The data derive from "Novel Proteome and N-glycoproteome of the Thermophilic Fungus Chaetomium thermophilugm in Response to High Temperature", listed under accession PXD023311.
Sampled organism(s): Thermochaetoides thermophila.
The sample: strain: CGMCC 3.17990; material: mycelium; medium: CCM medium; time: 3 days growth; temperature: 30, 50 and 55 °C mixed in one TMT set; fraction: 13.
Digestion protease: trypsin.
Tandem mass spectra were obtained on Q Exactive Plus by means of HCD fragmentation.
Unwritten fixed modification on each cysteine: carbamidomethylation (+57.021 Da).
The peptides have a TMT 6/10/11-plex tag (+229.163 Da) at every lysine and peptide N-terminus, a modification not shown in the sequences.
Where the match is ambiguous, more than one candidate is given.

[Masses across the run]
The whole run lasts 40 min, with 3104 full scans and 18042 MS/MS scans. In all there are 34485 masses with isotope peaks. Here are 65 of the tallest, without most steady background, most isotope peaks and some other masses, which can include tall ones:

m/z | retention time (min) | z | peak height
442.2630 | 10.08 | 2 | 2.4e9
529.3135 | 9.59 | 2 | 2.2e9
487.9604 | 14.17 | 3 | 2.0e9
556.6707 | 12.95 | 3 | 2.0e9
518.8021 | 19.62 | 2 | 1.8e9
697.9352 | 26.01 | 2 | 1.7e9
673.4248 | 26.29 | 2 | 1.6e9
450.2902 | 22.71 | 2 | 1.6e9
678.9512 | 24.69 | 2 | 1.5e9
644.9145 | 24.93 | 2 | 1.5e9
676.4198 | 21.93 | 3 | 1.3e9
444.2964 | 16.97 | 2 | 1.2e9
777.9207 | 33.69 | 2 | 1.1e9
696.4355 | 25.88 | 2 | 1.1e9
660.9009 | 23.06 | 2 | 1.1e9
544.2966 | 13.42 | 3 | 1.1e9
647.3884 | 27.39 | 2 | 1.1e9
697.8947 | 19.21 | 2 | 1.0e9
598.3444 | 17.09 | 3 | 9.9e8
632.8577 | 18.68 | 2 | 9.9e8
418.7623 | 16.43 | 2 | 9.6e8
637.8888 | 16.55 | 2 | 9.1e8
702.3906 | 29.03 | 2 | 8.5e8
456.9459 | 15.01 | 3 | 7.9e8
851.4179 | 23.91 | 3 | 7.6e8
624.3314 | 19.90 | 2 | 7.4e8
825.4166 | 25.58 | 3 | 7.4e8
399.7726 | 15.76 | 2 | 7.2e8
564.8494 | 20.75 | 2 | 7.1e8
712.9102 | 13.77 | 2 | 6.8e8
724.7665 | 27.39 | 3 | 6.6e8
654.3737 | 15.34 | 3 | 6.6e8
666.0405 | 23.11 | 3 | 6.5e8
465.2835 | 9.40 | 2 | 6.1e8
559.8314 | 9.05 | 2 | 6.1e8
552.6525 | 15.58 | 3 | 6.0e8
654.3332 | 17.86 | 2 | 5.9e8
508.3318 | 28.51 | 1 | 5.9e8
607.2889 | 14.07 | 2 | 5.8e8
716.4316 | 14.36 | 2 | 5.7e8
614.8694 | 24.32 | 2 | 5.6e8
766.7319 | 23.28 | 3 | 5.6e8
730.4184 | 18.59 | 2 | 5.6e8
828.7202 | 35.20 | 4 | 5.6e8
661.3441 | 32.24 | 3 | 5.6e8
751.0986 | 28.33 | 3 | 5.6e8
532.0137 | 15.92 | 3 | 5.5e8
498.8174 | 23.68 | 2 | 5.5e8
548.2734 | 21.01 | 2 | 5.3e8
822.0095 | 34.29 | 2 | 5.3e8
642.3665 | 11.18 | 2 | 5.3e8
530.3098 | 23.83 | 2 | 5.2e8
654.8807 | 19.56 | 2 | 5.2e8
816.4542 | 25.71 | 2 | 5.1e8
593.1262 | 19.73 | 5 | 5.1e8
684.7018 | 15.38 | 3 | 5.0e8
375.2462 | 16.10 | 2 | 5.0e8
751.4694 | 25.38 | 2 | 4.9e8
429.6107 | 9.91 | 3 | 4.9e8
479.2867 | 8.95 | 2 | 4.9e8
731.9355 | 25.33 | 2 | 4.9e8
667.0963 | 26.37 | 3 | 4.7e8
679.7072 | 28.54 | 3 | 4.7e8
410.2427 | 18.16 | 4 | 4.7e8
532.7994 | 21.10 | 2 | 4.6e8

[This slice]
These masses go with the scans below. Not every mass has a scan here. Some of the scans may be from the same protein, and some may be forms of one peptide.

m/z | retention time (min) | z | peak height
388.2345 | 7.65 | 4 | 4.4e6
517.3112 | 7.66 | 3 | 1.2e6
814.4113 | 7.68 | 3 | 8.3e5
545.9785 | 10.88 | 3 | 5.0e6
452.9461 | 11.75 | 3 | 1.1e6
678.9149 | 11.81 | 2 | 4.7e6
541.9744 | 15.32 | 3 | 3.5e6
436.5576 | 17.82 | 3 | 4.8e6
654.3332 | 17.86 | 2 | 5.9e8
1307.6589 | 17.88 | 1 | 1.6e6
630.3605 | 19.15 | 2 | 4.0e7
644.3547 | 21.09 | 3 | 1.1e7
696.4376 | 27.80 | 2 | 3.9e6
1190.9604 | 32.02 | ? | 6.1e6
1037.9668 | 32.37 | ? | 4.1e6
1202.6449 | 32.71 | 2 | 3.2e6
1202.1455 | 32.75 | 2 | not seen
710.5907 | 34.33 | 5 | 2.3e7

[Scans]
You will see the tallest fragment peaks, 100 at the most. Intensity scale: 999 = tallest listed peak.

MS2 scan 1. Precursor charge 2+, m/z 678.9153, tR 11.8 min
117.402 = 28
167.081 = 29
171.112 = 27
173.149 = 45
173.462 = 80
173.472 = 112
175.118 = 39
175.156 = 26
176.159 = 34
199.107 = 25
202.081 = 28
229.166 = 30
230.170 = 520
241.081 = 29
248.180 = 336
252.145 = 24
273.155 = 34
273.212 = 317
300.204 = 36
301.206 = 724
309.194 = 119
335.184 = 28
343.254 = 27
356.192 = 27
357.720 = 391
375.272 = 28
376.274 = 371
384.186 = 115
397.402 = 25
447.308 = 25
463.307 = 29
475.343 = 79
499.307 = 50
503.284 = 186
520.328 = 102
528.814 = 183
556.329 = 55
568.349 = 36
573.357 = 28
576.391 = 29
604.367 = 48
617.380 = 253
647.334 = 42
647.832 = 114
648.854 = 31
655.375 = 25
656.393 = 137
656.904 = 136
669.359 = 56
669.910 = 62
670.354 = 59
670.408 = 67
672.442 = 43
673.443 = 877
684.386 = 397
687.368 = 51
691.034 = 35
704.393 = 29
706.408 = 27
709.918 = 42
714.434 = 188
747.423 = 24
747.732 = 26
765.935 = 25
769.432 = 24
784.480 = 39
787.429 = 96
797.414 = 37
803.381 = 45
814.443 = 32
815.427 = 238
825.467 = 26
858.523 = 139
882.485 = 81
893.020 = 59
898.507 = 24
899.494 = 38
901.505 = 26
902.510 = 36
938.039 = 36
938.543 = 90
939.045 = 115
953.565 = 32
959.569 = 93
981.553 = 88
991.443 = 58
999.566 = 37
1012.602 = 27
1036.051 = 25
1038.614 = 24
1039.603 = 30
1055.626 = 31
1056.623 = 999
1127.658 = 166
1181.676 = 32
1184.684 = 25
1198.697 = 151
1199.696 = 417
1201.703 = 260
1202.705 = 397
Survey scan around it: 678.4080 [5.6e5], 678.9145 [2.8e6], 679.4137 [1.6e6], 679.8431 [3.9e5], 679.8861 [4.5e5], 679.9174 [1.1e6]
Explained peaks:
- 376.27: y_1
- 475.34: y_2
- 576.39: y_3
- 673.44: y_4
- 858.52: y_6
- 959.57: y_7
- 1056.62: y_8
- 528.81: y_8++
- 301.21: b_1
- 499.31: b_3
- 556.33: b_4
- 684.39: b_5
- 882.49: b_7
- 981.55: b_8
- 784.48: y_5-NH3
- 1038.61: y_8-H2O
- 1039.60: y_8-NH3
- 273.21: a_1
- 656.39: a_5
- 953.57: a_8
- 669.91: precursor-H2O++
- 670.41: precursor-NH3++
- 171.11: internal-PT-CO
- 199.11: internal-PT
- 384.19: internal-PTGQ
- 230.17: intact tag
Best candidate: APTGQPTVK (secure)
Protein: LsmAD domain-containing protein (CTHT_0015730, G0S224, Chaetomium thermophilum)

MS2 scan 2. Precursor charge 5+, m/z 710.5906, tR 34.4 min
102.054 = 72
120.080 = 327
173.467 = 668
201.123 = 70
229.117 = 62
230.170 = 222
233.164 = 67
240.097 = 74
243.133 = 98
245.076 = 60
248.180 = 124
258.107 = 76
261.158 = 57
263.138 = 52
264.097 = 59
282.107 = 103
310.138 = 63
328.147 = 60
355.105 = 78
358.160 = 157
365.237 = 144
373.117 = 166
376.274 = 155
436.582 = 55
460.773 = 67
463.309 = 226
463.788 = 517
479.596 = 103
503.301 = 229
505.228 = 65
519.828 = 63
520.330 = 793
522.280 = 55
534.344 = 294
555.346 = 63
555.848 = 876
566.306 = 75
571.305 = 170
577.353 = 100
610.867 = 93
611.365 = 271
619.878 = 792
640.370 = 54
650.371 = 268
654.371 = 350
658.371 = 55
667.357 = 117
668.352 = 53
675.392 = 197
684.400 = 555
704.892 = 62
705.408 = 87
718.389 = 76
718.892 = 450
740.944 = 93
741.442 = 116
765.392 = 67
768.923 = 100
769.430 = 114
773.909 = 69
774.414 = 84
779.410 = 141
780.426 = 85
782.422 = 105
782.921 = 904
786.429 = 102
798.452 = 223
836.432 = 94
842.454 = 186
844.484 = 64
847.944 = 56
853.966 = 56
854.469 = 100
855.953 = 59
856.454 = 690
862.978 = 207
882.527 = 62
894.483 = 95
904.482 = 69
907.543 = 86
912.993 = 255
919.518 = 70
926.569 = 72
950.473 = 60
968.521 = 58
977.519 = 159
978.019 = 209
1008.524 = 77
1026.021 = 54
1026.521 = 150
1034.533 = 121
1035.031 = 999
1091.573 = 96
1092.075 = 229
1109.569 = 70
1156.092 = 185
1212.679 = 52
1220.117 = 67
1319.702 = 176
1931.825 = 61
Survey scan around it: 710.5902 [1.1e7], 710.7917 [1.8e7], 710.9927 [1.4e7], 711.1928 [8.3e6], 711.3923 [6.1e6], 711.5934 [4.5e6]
Explained peaks:
- 566.31: y_4
- 667.36: y_5
- 780.43: y_6
- 894.48: y_7
- 1008.52: y_8
- 1109.57: y_9
- 1319.70: y_11
- 503.30: b_3
- 1091.57: y_9-H2O
- 102.05: imm(E)
- 120.08: imm(F)
- 230.17: intact tag
Best candidate: SVSALVAGAALASAQCTLPTEPLTNNLTFPFR as its M+2 isotope (uncertain)
Protein: WSC domain-containing protein (CTHT_0037010, G0S7P0, Chaetomium thermophilum), if the peptide is right

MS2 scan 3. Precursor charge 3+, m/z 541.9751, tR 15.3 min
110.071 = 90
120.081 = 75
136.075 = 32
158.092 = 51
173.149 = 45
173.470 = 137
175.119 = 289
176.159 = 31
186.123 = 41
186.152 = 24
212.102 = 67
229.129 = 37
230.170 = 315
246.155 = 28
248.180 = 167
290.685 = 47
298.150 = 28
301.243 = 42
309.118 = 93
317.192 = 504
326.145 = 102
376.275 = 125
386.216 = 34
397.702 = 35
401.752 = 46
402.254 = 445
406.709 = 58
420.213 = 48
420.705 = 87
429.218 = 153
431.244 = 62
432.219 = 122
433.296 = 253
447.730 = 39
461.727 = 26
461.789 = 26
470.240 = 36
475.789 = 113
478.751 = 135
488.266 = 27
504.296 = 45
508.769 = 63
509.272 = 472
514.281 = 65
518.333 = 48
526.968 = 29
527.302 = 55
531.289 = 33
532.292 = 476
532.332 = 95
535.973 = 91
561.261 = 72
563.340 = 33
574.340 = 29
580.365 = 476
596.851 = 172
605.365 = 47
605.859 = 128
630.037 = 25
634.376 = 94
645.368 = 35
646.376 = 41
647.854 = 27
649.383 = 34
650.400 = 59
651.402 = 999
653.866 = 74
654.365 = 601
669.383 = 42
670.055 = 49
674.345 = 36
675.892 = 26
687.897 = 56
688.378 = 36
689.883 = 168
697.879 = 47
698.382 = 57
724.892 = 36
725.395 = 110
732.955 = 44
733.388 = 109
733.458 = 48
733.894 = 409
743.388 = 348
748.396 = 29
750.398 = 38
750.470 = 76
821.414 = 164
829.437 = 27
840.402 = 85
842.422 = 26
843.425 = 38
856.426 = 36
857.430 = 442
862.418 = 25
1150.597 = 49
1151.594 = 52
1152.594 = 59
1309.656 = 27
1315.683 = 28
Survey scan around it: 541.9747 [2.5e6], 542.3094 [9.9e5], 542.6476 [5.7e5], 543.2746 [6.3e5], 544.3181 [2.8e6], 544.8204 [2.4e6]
Explained peaks:
- 175.12: y_1
- 246.16: y_2
- 317.19: y_3
- 432.22: y_4
- 561.26: y_5
- 674.35: y_6
- 821.41: y_7
- 402.25: b_3++
- 475.79: b_4++
- 532.33: b_5++
- 596.85: b_6++
- 654.37: b_7++
- 689.88: b_8++
- 725.40: b_9++
- 158.09: y_1-NH3
- 229.13: y_2-NH3
- 535.97: precursor-H2O+++
- 120.08: imm(F)
- 230.17: intact tag
Best candidate: TKDFIEN(deam)AAR (secure)
Protein: Uncharacterized protein (CTHT_0034160, G0S647, Chaetomium thermophilum)

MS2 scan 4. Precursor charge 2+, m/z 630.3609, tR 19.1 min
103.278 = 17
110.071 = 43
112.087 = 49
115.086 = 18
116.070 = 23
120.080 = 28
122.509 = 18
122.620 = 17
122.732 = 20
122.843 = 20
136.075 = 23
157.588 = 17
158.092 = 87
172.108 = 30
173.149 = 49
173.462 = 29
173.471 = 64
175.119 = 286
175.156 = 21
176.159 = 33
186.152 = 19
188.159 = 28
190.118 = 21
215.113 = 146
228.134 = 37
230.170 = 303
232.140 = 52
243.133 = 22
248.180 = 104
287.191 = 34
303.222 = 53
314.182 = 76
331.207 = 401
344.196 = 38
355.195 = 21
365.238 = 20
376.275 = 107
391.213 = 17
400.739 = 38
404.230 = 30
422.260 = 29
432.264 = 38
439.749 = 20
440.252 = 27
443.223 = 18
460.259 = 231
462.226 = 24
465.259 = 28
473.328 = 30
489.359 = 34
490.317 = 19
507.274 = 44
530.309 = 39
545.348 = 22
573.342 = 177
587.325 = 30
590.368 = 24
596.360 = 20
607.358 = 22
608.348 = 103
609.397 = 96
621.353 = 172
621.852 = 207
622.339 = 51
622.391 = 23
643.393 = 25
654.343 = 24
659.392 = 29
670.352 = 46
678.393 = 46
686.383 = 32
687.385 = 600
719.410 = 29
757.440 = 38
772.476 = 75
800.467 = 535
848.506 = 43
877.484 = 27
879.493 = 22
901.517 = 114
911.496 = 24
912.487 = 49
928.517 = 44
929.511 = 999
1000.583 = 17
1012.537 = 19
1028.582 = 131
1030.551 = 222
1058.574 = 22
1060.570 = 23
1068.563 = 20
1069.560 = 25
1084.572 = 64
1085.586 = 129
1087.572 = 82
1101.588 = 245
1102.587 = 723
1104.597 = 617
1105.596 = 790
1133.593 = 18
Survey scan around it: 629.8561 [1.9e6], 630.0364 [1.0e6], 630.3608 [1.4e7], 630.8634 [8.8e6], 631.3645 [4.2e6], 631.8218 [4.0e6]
Explained peaks:
- 175.12: y_1
- 232.14: y_2
- 331.21: y_3
- 344.20: y_6++
- 400.74: y_7++
- 465.26: y_8++
- 460.26: b_2
- 573.34: b_3
- 687.39: b_4
- 800.47: b_5
- 929.51: b_6
- 1028.58: b_7
- 1085.59: b_8
- 158.09: y_1-NH3
- 215.11: y_2-NH3
- 314.18: y_3-NH3
- 443.22: y_4-NH3
- 670.35: b_4-NH3
- 911.50: b_6-H2O
- 912.49: b_6-NH3
- 1068.56: b_8-NH3
- 303.22: a_1
- 432.26: a_2
- 545.35: a_3
- 659.39: a_4
- 772.48: a_5
- 901.52: a_6
- 1000.58: a_7
- 621.35: precursor-H2O++
- 621.85: precursor-NH3++
- 228.13: internal-LN
- 243.13: internal-EL
- 112.09: imm(R-NH3)
- 230.17: intact tag
- 1069.56: b_8-NH3 iso1
Best candidate: TELNLEVGR (secure)
Protein: Uncharacterized protein (CTHT_0034160, G0S647, Chaetomium thermophilum)

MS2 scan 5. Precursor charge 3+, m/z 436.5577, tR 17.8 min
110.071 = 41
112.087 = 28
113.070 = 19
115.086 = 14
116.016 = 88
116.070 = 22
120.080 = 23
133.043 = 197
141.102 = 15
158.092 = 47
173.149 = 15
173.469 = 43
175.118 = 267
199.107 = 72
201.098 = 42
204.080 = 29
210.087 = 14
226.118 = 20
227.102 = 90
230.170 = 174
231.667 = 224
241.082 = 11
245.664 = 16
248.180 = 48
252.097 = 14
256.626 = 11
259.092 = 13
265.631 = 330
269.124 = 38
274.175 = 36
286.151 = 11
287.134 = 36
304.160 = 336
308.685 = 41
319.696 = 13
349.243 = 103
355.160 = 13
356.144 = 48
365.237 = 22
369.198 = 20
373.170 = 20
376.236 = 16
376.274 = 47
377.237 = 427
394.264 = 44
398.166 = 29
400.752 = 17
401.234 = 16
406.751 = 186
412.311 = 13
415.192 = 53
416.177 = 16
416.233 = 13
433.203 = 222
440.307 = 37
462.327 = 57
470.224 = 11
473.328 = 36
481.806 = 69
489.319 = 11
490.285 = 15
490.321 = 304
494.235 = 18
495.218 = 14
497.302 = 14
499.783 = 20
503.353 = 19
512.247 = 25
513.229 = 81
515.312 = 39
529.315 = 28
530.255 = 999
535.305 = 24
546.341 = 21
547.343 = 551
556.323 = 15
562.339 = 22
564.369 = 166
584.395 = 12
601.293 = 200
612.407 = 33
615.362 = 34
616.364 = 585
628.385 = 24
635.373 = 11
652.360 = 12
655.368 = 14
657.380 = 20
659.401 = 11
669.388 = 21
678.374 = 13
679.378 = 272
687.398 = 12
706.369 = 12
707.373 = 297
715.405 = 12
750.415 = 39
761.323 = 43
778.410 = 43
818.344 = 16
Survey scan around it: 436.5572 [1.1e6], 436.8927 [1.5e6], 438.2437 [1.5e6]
Explained peaks:
- 175.12: y_1
- 304.16: y_2
- 433.20: y_3
- 530.26: y_4
- 265.63: y_4++
- 601.29: y_5
- 761.32: y_6
- 818.34: y_7
- 377.24: b_1
- 490.32: b_2
- 547.34: b_3
- 707.37: b_4
- 778.41: b_5
- 158.09: y_1-NH3
- 286.15: y_2-H2O
- 287.13: y_2-NH3
- 415.19: y_3-H2O
- 416.18: y_3-NH3
- 512.25: y_4-H2O
- 513.23: y_4-NH3
- 256.63: y_4-H2O++
- 349.24: a_1
- 462.33: a_2
- 679.38: a_4
- 750.42: a_5
- 199.11: internal-PE-CO
- 227.10: internal-PE
- 241.08: internal-EE-H2O
- 259.09: internal-EE
- 356.14: internal-PEE
- 112.09: imm(R-NH3)
- 120.08: imm(F)
- 133.04: imm(C(cam))
- 230.17: intact tag
Best candidate: FIGCAPEER (secure)
Protein: WSC domain-containing protein (CTHT_0037010, G0S7P0, Chaetomium thermophilum)

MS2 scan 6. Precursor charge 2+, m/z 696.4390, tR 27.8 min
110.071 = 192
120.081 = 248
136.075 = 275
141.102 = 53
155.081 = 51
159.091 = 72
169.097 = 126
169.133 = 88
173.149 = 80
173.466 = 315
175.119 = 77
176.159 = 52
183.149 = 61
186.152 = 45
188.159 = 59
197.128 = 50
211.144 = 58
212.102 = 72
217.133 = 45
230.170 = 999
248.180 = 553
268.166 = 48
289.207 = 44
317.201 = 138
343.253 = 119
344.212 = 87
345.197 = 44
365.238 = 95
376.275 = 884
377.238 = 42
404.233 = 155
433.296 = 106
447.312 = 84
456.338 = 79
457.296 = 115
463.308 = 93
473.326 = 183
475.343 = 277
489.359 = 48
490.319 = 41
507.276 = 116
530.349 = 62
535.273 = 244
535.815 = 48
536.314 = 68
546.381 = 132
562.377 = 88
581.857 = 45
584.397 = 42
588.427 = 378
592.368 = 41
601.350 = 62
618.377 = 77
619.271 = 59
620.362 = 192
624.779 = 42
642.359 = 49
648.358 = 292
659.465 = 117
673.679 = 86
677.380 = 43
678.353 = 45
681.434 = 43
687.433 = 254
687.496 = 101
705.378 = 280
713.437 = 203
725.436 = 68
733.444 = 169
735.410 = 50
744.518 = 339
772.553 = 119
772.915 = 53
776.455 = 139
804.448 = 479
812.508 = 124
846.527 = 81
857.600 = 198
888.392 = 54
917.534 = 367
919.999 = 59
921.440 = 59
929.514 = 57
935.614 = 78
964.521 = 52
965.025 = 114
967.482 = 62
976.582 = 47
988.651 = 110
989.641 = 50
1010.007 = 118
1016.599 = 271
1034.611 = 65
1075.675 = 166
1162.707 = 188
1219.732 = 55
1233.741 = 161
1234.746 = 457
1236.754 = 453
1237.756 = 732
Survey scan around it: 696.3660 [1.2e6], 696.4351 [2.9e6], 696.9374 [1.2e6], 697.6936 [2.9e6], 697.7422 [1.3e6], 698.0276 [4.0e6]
Explained peaks:
- 376.28: y_1
- 475.34: y_2
- 588.43: y_3
- 687.50: y_4
- 744.52: y_5
- 857.60: y_6
- 1075.68: y_8
- 317.20: b_1
- 404.23: b_2
- 535.27: b_3
- 648.36: b_4
- 705.38: b_5
- 804.45: b_6
- 917.53: b_7
- 1016.60: b_8
- 289.21: a_1
- 507.28: a_3
- 620.36: a_4
- 677.38: a_5
- 776.46: a_6
- 687.43: precursor-H2O++
- 230.17: intact tag
Best candidate: SSMLGVLVK (secure)
Protein: GTP-binding protein 1-like protein (CTHT_0071710, G0SFQ3, Chaetomium thermophilum)

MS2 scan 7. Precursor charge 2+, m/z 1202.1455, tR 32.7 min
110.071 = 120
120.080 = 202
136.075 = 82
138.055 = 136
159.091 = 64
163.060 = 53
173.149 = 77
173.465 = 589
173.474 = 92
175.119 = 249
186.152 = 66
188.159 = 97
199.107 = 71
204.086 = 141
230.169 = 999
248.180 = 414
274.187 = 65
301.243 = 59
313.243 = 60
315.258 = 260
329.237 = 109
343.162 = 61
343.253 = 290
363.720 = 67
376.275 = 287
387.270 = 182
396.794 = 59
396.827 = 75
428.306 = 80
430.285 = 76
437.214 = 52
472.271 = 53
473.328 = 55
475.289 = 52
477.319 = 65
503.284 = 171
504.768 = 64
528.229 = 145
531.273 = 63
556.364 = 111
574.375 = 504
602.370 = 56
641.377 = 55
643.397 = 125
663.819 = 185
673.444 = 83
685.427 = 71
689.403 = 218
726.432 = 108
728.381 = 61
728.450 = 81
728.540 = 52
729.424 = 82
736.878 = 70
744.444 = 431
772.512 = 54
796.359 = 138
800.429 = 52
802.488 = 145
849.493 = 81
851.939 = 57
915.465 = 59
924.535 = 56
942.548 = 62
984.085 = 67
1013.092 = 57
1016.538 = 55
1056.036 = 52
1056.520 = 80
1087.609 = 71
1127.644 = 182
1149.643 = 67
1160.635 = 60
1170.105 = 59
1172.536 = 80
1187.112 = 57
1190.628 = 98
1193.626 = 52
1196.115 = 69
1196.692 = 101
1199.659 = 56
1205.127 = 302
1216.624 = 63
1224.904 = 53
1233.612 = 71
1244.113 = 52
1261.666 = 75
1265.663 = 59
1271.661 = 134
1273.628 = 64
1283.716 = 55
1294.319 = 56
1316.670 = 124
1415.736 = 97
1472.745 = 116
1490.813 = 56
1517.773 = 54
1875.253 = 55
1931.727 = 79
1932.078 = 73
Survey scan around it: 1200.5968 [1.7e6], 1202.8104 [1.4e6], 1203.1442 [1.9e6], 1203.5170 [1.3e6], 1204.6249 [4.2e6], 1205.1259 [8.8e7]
Explained peaks:
- 175.12: y_1
- 274.19: y_2
- 387.27: y_3
- 729.42: y_6
- 1016.54: y_9
- 1316.67: y_12
- 1415.74: y_13
- 343.25: b_1
- 503.28: b_2
- 1087.61: b_7
- 1271.66: b_9-NH3
- 315.26: a_1
- 475.29: a_2
- 1193.63: precursor-NH3++
- 120.08: imm(F)
- 230.17: intact tag
Best candidate: ICPIFQVSNVTGENLDLVR (secure)
Protein: GTP-binding protein 1-like protein (CTHT_0071710, G0SFQ3, Chaetomium thermophilum)

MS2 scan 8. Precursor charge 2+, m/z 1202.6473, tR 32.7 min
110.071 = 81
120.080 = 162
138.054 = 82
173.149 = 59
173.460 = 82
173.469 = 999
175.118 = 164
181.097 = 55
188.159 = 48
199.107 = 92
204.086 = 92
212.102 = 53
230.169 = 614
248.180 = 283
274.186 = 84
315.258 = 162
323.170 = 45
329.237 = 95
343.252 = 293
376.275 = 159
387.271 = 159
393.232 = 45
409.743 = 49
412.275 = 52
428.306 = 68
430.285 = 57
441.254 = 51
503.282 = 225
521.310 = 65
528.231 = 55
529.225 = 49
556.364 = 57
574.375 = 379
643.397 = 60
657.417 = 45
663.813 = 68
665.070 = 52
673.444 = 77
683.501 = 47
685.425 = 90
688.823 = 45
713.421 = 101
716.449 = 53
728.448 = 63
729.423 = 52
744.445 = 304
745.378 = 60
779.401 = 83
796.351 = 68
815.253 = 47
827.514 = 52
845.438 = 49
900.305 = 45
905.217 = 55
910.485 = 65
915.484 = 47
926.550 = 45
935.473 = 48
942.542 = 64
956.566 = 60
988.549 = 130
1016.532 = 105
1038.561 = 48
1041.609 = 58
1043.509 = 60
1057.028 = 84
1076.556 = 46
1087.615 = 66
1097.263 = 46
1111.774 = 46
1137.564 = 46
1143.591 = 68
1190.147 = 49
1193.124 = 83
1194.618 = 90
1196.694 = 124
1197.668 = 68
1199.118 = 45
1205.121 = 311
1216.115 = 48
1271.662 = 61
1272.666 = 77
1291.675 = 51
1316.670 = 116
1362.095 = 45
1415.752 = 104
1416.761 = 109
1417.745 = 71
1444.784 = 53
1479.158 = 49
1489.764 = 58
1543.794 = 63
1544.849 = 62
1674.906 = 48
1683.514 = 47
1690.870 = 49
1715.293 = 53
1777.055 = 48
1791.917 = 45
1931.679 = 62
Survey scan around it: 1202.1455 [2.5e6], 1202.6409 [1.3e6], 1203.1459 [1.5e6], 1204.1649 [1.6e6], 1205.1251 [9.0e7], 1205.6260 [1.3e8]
Explained peaks:
- 175.12: y_1
- 274.19: y_2
- 387.27: y_3
- 729.42: y_6
- 915.48: y_8
- 1016.53: y_9
- 1316.67: y_12
- 1415.75: y_13
- 1543.79: y_14
- 1690.87: y_15
- 343.25: b_1
- 503.28: b_2
- 713.42: b_4
- 988.55: b_6
- 1087.62: b_7
- 1271.66: b_9-NH3
- 315.26: a_1
- 685.43: a_4
- 1193.12: precursor-H2O++
- 120.08: imm(F)
- 230.17: intact tag
- 1272.67: b_9-NH3 iso1
- 1416.76: y_13 iso1
Best candidate: ICPIFQVSNVTGENLDLVR as its M+1 isotope (secure)
Protein: GTP-binding protein 1-like protein (CTHT_0071710, G0SFQ3, Chaetomium thermophilum)

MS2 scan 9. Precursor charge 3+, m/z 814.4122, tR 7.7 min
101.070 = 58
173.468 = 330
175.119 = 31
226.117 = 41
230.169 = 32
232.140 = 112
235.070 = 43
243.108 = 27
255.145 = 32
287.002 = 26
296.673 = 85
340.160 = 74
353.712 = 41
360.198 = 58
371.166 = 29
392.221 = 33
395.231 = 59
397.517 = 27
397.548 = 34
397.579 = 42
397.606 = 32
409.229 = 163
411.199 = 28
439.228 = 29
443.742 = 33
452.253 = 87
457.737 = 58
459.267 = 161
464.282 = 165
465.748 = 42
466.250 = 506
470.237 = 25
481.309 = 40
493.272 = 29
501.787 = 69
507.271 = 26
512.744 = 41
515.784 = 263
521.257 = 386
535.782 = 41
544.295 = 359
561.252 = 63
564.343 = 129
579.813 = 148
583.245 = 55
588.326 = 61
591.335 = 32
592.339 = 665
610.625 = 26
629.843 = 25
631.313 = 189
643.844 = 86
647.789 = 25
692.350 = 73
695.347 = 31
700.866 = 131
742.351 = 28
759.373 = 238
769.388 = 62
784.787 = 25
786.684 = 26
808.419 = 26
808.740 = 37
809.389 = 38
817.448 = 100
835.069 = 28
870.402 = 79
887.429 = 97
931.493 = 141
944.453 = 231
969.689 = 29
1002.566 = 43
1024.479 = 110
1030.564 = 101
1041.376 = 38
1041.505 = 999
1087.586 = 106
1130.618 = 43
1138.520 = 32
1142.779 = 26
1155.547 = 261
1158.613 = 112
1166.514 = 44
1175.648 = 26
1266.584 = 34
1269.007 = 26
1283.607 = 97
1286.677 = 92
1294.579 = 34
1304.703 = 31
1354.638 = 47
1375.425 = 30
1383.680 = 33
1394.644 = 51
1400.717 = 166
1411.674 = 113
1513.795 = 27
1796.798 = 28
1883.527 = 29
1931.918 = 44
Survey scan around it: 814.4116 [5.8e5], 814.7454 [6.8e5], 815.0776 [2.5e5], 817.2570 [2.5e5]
Explained peaks:
- 175.12: y_1
- 232.14: y_2
- 360.20: y_3
- 459.27: y_4
- 631.31: y_6
- 759.37: y_7
- 887.43: y_8
- 944.45: y_9
- 1041.51: y_10
- 521.26: y_10++
- 1155.55: y_11
- 1283.61: y_12
- 1354.64: y_13
- 1411.67: y_14
- 464.28: b_2
- 592.34: b_3
- 296.67: b_3++
- 817.45: b_5
- 409.23: b_5++
- 931.49: b_6
- 466.25: b_6++
- 1030.56: b_7
- 515.78: b_7++
- 1087.59: b_8
- 544.30: b_8++
- 1158.61: b_9
- 579.81: b_9++
- 1286.68: b_10
- 643.84: b_10++
- 1400.72: b_11
- 700.87: b_11++
- 742.35: y_7-NH3
- 870.40: y_8-NH3
- 1024.48: y_10-NH3
- 512.74: y_10-NH3++
- 1138.52: y_11-NH3
- 1266.58: y_12-NH3
- 1394.64: y_14-NH3
- 457.74: b_6-NH3++
- 507.27: b_7-NH3++
- 535.78: b_8-NH3++
- 692.35: b_11-NH3++
- 769.39: b_13-NH3++
- 564.34: a_3
- 1002.57: a_7
- 1130.62: a_9
- 808.74: precursor-NH3+++
- 226.12: internal-QP
- 243.11: internal-QN
- 340.16: internal-PQN
- 371.17: internal-GAQN
- 411.20: internal-AQNP
- 439.23: internal-PQNV
- 583.25: internal-PGQQGD
- 101.07: imm(Q)
- 230.17: intact tag
Best candidate: PHQPQNVGAQNPGQQGDVQGR (secure)
Protein: Protein-lysine N-methyltransferase EFM4 (EFM4, G0S6J0, Chaetomium thermophilum)

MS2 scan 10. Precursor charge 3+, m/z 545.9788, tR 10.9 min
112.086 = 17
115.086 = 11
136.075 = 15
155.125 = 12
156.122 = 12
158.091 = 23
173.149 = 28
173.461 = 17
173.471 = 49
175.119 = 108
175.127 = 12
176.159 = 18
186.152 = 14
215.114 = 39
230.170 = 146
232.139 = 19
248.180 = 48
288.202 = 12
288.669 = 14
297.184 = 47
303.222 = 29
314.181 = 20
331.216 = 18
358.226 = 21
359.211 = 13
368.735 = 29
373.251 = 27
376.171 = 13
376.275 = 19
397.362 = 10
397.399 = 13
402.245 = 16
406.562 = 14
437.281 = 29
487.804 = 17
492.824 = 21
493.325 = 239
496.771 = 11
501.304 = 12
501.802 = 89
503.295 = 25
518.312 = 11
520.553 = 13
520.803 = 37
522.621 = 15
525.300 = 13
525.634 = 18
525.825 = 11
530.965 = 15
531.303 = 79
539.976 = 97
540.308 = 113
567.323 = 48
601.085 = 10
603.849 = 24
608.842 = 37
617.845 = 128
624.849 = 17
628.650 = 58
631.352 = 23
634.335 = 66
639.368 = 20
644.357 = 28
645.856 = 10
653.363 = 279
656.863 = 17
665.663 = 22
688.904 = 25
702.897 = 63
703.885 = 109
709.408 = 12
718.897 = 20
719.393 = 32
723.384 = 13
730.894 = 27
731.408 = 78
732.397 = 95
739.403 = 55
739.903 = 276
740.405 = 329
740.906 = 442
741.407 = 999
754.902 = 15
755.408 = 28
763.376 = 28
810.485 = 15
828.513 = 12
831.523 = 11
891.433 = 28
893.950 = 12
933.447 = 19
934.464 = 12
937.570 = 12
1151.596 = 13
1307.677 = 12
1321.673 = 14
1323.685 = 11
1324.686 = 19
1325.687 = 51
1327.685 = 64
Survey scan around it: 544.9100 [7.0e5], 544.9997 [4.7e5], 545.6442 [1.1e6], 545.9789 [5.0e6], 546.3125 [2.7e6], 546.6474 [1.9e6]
Explained peaks:
- 175.12: y_1
- 232.14: y_2
- 402.25: y_4
- 503.30: y_5
- 634.34: y_6
- 763.38: y_7
- 891.43: y_8
- 624.85: y_9++
- 331.22: b_1
- 373.25: b_3++
- 437.28: b_4++
- 501.80: b_5++
- 567.32: b_6++
- 617.85: b_7++
- 653.36: b_8++
- 702.90: b_9++
- 731.41: b_10++
- 158.09: y_1-NH3
- 215.11: y_2-NH3
- 314.18: y_3-NH3
- 608.84: b_7-H2O++
- 644.36: b_8-H2O++
- 303.22: a_1
- 539.98: precursor-H2O+++
- 540.31: precursor-NH3+++
- 112.09: imm(R-NH3)
- 230.17: intact tag
Best candidate: TGKQEMTAVGR (secure)
Protein: Protein-lysine N-methyltransferase EFM4 (EFM4, G0S6J0, Chaetomium thermophilum)

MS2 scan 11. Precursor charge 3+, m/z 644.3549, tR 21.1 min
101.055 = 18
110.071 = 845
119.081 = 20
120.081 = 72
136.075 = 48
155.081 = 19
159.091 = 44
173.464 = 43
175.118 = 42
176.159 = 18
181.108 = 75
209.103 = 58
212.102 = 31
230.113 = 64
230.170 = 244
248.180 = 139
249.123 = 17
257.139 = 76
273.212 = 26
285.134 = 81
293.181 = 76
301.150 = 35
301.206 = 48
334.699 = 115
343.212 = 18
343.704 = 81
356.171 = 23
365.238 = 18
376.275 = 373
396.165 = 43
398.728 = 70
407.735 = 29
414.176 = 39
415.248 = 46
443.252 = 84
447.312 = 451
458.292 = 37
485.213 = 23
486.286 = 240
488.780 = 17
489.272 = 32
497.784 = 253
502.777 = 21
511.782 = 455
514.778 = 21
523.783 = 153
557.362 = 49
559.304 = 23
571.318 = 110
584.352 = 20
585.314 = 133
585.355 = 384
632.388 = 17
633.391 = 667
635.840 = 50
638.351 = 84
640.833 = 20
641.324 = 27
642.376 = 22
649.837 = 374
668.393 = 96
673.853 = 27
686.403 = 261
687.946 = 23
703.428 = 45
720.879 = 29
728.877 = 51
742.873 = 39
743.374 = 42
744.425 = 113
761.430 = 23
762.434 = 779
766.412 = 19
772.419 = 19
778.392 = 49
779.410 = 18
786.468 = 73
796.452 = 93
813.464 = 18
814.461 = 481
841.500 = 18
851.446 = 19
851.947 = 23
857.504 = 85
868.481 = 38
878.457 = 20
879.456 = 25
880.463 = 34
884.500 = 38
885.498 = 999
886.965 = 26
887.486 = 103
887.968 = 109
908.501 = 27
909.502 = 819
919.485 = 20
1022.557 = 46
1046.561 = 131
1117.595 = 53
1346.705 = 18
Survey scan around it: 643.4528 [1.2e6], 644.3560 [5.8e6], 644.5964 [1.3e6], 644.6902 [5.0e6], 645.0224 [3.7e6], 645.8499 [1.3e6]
Explained peaks:
- 376.28: y_1
- 447.31: y_2
- 633.39: y_3
- 762.43: y_4
- 909.50: y_5
- 1046.56: y_6
- 523.78: y_6++
- 1117.60: y_7
- 559.30: y_7++
- 1346.71: y_9
- 673.85: y_9++
- 301.21: b_1
- 415.25: b_2
- 486.29: b_3
- 585.36: b_4
- 686.40: b_5
- 814.46: b_6
- 885.50: b_7
- 1022.56: b_8
- 511.78: b_8++
- 585.31: b_9++
- 649.84: b_10++
- 742.87: b_11++
- 778.39: b_12++
- 744.43: y_4-H2O
- 514.78: y_6-H2O++
- 668.39: b_5-H2O
- 796.45: b_6-H2O
- 502.78: b_8-H2O++
- 640.83: b_10-H2O++
- 641.32: b_10-NH3++
- 273.21: a_1
- 458.29: a_3
- 557.36: a_4
- 786.47: a_6
- 857.50: a_7
- 638.35: precursor-H2O+++
- 181.11: internal-AH-CO
- 209.10: internal-AH
- 212.10: internal-TQ-H2O
- 230.11: internal-TQ
- 257.14: internal-HF-CO
- 285.13: internal-HF
- 301.15: internal-TQA
- 356.17: internal-AHF
- 396.17: internal-HFE-H2O
- 414.18: internal-HFE
- 485.21: internal-AHFE
- 110.07: imm(H)
- 120.08: imm(F)
- 159.09: imm(W)
- 230.17: intact tag
- 743.37: b_11++ iso1
Best candidate: ANAVTQAHFEWAK (secure)
Protein: AAA+ ATPase domain-containing protein (CTHT_0001590, G0RZ38, Chaetomium thermophilum)

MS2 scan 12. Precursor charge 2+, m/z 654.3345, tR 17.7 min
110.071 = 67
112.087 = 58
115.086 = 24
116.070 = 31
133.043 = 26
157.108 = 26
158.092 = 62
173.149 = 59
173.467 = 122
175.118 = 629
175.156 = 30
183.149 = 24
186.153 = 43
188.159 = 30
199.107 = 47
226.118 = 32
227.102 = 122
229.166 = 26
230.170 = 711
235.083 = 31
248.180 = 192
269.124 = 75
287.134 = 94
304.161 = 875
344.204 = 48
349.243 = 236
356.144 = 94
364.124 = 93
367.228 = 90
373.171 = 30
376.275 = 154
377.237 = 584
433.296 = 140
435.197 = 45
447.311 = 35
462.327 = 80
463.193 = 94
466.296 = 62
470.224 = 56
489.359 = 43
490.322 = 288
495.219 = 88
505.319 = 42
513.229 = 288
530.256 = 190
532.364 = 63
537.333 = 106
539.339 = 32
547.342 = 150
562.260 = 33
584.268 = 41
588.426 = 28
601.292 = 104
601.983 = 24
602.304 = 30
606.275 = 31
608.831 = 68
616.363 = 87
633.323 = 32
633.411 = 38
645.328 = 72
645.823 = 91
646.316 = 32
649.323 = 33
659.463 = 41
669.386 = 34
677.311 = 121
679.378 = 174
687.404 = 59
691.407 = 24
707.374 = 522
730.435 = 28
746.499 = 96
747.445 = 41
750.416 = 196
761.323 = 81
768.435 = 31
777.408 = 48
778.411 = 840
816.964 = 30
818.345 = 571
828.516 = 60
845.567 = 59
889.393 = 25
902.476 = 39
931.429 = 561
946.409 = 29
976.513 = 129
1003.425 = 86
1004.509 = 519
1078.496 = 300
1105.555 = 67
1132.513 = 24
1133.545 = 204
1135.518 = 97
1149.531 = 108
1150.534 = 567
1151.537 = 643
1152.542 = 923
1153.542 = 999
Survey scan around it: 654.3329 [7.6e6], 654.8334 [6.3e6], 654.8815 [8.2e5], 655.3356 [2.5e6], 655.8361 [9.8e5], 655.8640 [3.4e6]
Same neutral mass as scan 5, in a different charge state and at about the same time. Recurring here: that scan's b_4, b_5, y_1, y_2, y_4, y_5, y_6 and y_7.
Explained peaks:
- 175.12: y_1
- 304.16: y_2
- 530.26: y_4
- 601.29: y_5
- 761.32: y_6
- 818.35: y_7
- 931.43: y_8
- 377.24: b_1
- 490.32: b_2
- 547.34: b_3
- 707.37: b_4
- 778.41: b_5
- 1004.51: b_7
- 1133.55: b_8
- 157.11: y_1-H2O
- 158.09: y_1-NH3
- 287.13: y_2-NH3
- 513.23: y_4-NH3
- 584.27: y_5-NH3
- 349.24: a_1
- 462.33: a_2
- 679.38: a_4
- 750.42: a_5
- 976.51: a_7
- 1105.56: a_8
- 645.33: precursor-H2O++
- 645.82: precursor-NH3++
- 199.11: internal-PE-CO
- 227.10: internal-PE
- 356.14: internal-PEE
- 112.09: imm(R-NH3)
- 133.04: imm(C(cam))
- 230.17: intact tag
Best candidate: FIGCAPEER (secure)
Protein: WSC domain-containing protein (CTHT_0037010, G0S7P0, Chaetomium thermophilum)

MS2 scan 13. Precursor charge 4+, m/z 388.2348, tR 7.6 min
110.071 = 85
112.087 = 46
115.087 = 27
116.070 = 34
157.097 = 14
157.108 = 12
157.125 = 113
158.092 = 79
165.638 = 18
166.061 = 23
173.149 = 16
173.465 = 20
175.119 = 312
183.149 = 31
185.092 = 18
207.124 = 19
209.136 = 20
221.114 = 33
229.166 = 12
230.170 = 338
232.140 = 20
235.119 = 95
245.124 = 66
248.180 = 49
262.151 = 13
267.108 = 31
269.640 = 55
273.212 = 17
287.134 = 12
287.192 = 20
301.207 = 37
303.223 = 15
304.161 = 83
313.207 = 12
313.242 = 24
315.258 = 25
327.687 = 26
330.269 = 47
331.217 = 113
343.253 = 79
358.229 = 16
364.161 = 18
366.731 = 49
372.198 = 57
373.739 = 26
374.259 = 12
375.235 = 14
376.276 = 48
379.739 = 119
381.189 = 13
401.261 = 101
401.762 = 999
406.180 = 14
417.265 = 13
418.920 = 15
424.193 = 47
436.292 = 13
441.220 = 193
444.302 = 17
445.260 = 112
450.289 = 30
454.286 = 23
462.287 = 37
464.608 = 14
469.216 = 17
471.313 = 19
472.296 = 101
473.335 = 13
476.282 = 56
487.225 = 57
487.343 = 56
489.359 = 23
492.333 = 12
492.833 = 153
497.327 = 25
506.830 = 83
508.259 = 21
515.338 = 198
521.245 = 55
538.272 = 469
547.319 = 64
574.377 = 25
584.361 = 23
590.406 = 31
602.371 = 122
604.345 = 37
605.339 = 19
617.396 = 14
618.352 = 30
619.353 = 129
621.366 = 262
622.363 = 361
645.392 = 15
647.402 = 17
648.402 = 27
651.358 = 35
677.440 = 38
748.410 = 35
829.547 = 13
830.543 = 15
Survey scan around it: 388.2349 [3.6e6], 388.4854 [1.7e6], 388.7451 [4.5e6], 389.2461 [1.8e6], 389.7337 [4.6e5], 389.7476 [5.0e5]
Explained peaks:
- 175.12: y_1
- 304.16: y_2
- 441.22: y_3
- 221.11: y_3++
- 538.27: y_4
- 269.64: y_4++
- 651.36: y_5
- 748.41: y_6
- 331.22: b_1
- 445.26: b_2
- 401.76: b_3++
- 450.29: b_4++
- 506.83: b_5++
- 157.11: y_1-H2O
- 158.09: y_1-NH3
- 287.13: y_2-NH3
- 424.19: y_3-NH3
- 521.25: y_4-NH3
- 303.22: a_1
- 417.27: a_2
- 207.12: internal-PH-CO
- 235.12: internal-PH
- 267.11: internal-HE
- 364.16: internal-PHE
- 110.07: imm(H)
- 112.09: imm(R-NH3)
- 230.17: intact tag
Best candidate: TNKPLPHER (secure)
Protein: GTP-binding protein 1-like protein (CTHT_0071710, G0SFQ3, Chaetomium thermophilum)

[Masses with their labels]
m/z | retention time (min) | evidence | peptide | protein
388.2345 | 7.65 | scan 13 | TNKPLPHER | GTP-binding protein 1-like protein (G0SFQ3)
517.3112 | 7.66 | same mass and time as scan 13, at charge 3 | TNKPLPHER | GTP-binding protein 1-like protein (G0SFQ3)
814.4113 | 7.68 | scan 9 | PHQPQNVGAQNPGQQGDVQGR | EFM4
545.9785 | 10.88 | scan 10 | TGKQEMTAVGR | EFM4
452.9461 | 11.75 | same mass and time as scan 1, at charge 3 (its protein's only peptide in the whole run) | APTGQPTVK | LsmAD domain-containing protein (G0S224) (rests on one peptide)
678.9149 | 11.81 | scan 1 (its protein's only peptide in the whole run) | APTGQPTVK | LsmAD domain-containing protein (G0S224) (rests on one peptide)
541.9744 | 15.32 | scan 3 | TKDFIEN(deam)AAR | Uncharacterized protein (G0S647)
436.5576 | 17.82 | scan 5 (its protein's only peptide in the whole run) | FIGCAPEER | WSC domain-containing protein (G0S7P0) (rests on one peptide)
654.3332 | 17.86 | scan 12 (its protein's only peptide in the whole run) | FIGCAPEER | WSC domain-containing protein (G0S7P0) (rests on one peptide)
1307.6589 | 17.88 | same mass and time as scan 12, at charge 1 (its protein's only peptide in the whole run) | FIGCAPEER | WSC domain-containing protein (G0S7P0) (rests on one peptide)
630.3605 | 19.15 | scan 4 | TELNLEVGR | Uncharacterized protein (G0S647)
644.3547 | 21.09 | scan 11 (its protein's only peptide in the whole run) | ANAVTQAHFEWAK | AAA+ ATPase domain-containing protein (G0RZ38) (rests on one peptide)
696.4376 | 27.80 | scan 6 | SSMLGVLVK | GTP-binding protein 1-like protein (G0SFQ3)
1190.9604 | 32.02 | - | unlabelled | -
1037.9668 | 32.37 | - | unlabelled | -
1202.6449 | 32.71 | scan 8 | ICPIFQVSNVTGENLDLVR as its M+1 isotope | GTP-binding protein 1-like protein (G0SFQ3)
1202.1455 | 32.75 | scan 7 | ICPIFQVSNVTGENLDLVR | GTP-binding protein 1-like protein (G0SFQ3)
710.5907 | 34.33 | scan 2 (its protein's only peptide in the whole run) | SVSALVAGAALASAQCTLPTEPLTNNLTFPFR as its M+2 isotope (uncertain) | WSC domain-containing protein (G0S7P0), if the peptide is right (rests on one peptide)

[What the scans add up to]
- Scans 3 and 4: 2 peptides of Uncharacterized protein (CTHT_0034160, G0S647, Chaetomium thermophilum). These scans cover residues 98-107 and 266-274 of its 686 residues.
- Scans 6, 7, 8 and 13: 3 peptides of GTP-binding protein 1-like protein (CTHT_0071710, G0SFQ3, Chaetomium thermophilum). These scans cover residues 5-13, 199-207 and 383-401 of its 536 residues.
- Scans 9 and 10: 2 peptides of Protein-lysine N-methyltransferase EFM4 (EFM4, G0S6J0, Chaetomium thermophilum). These scans cover residues 576-596 and 716-726 of its 1237 residues.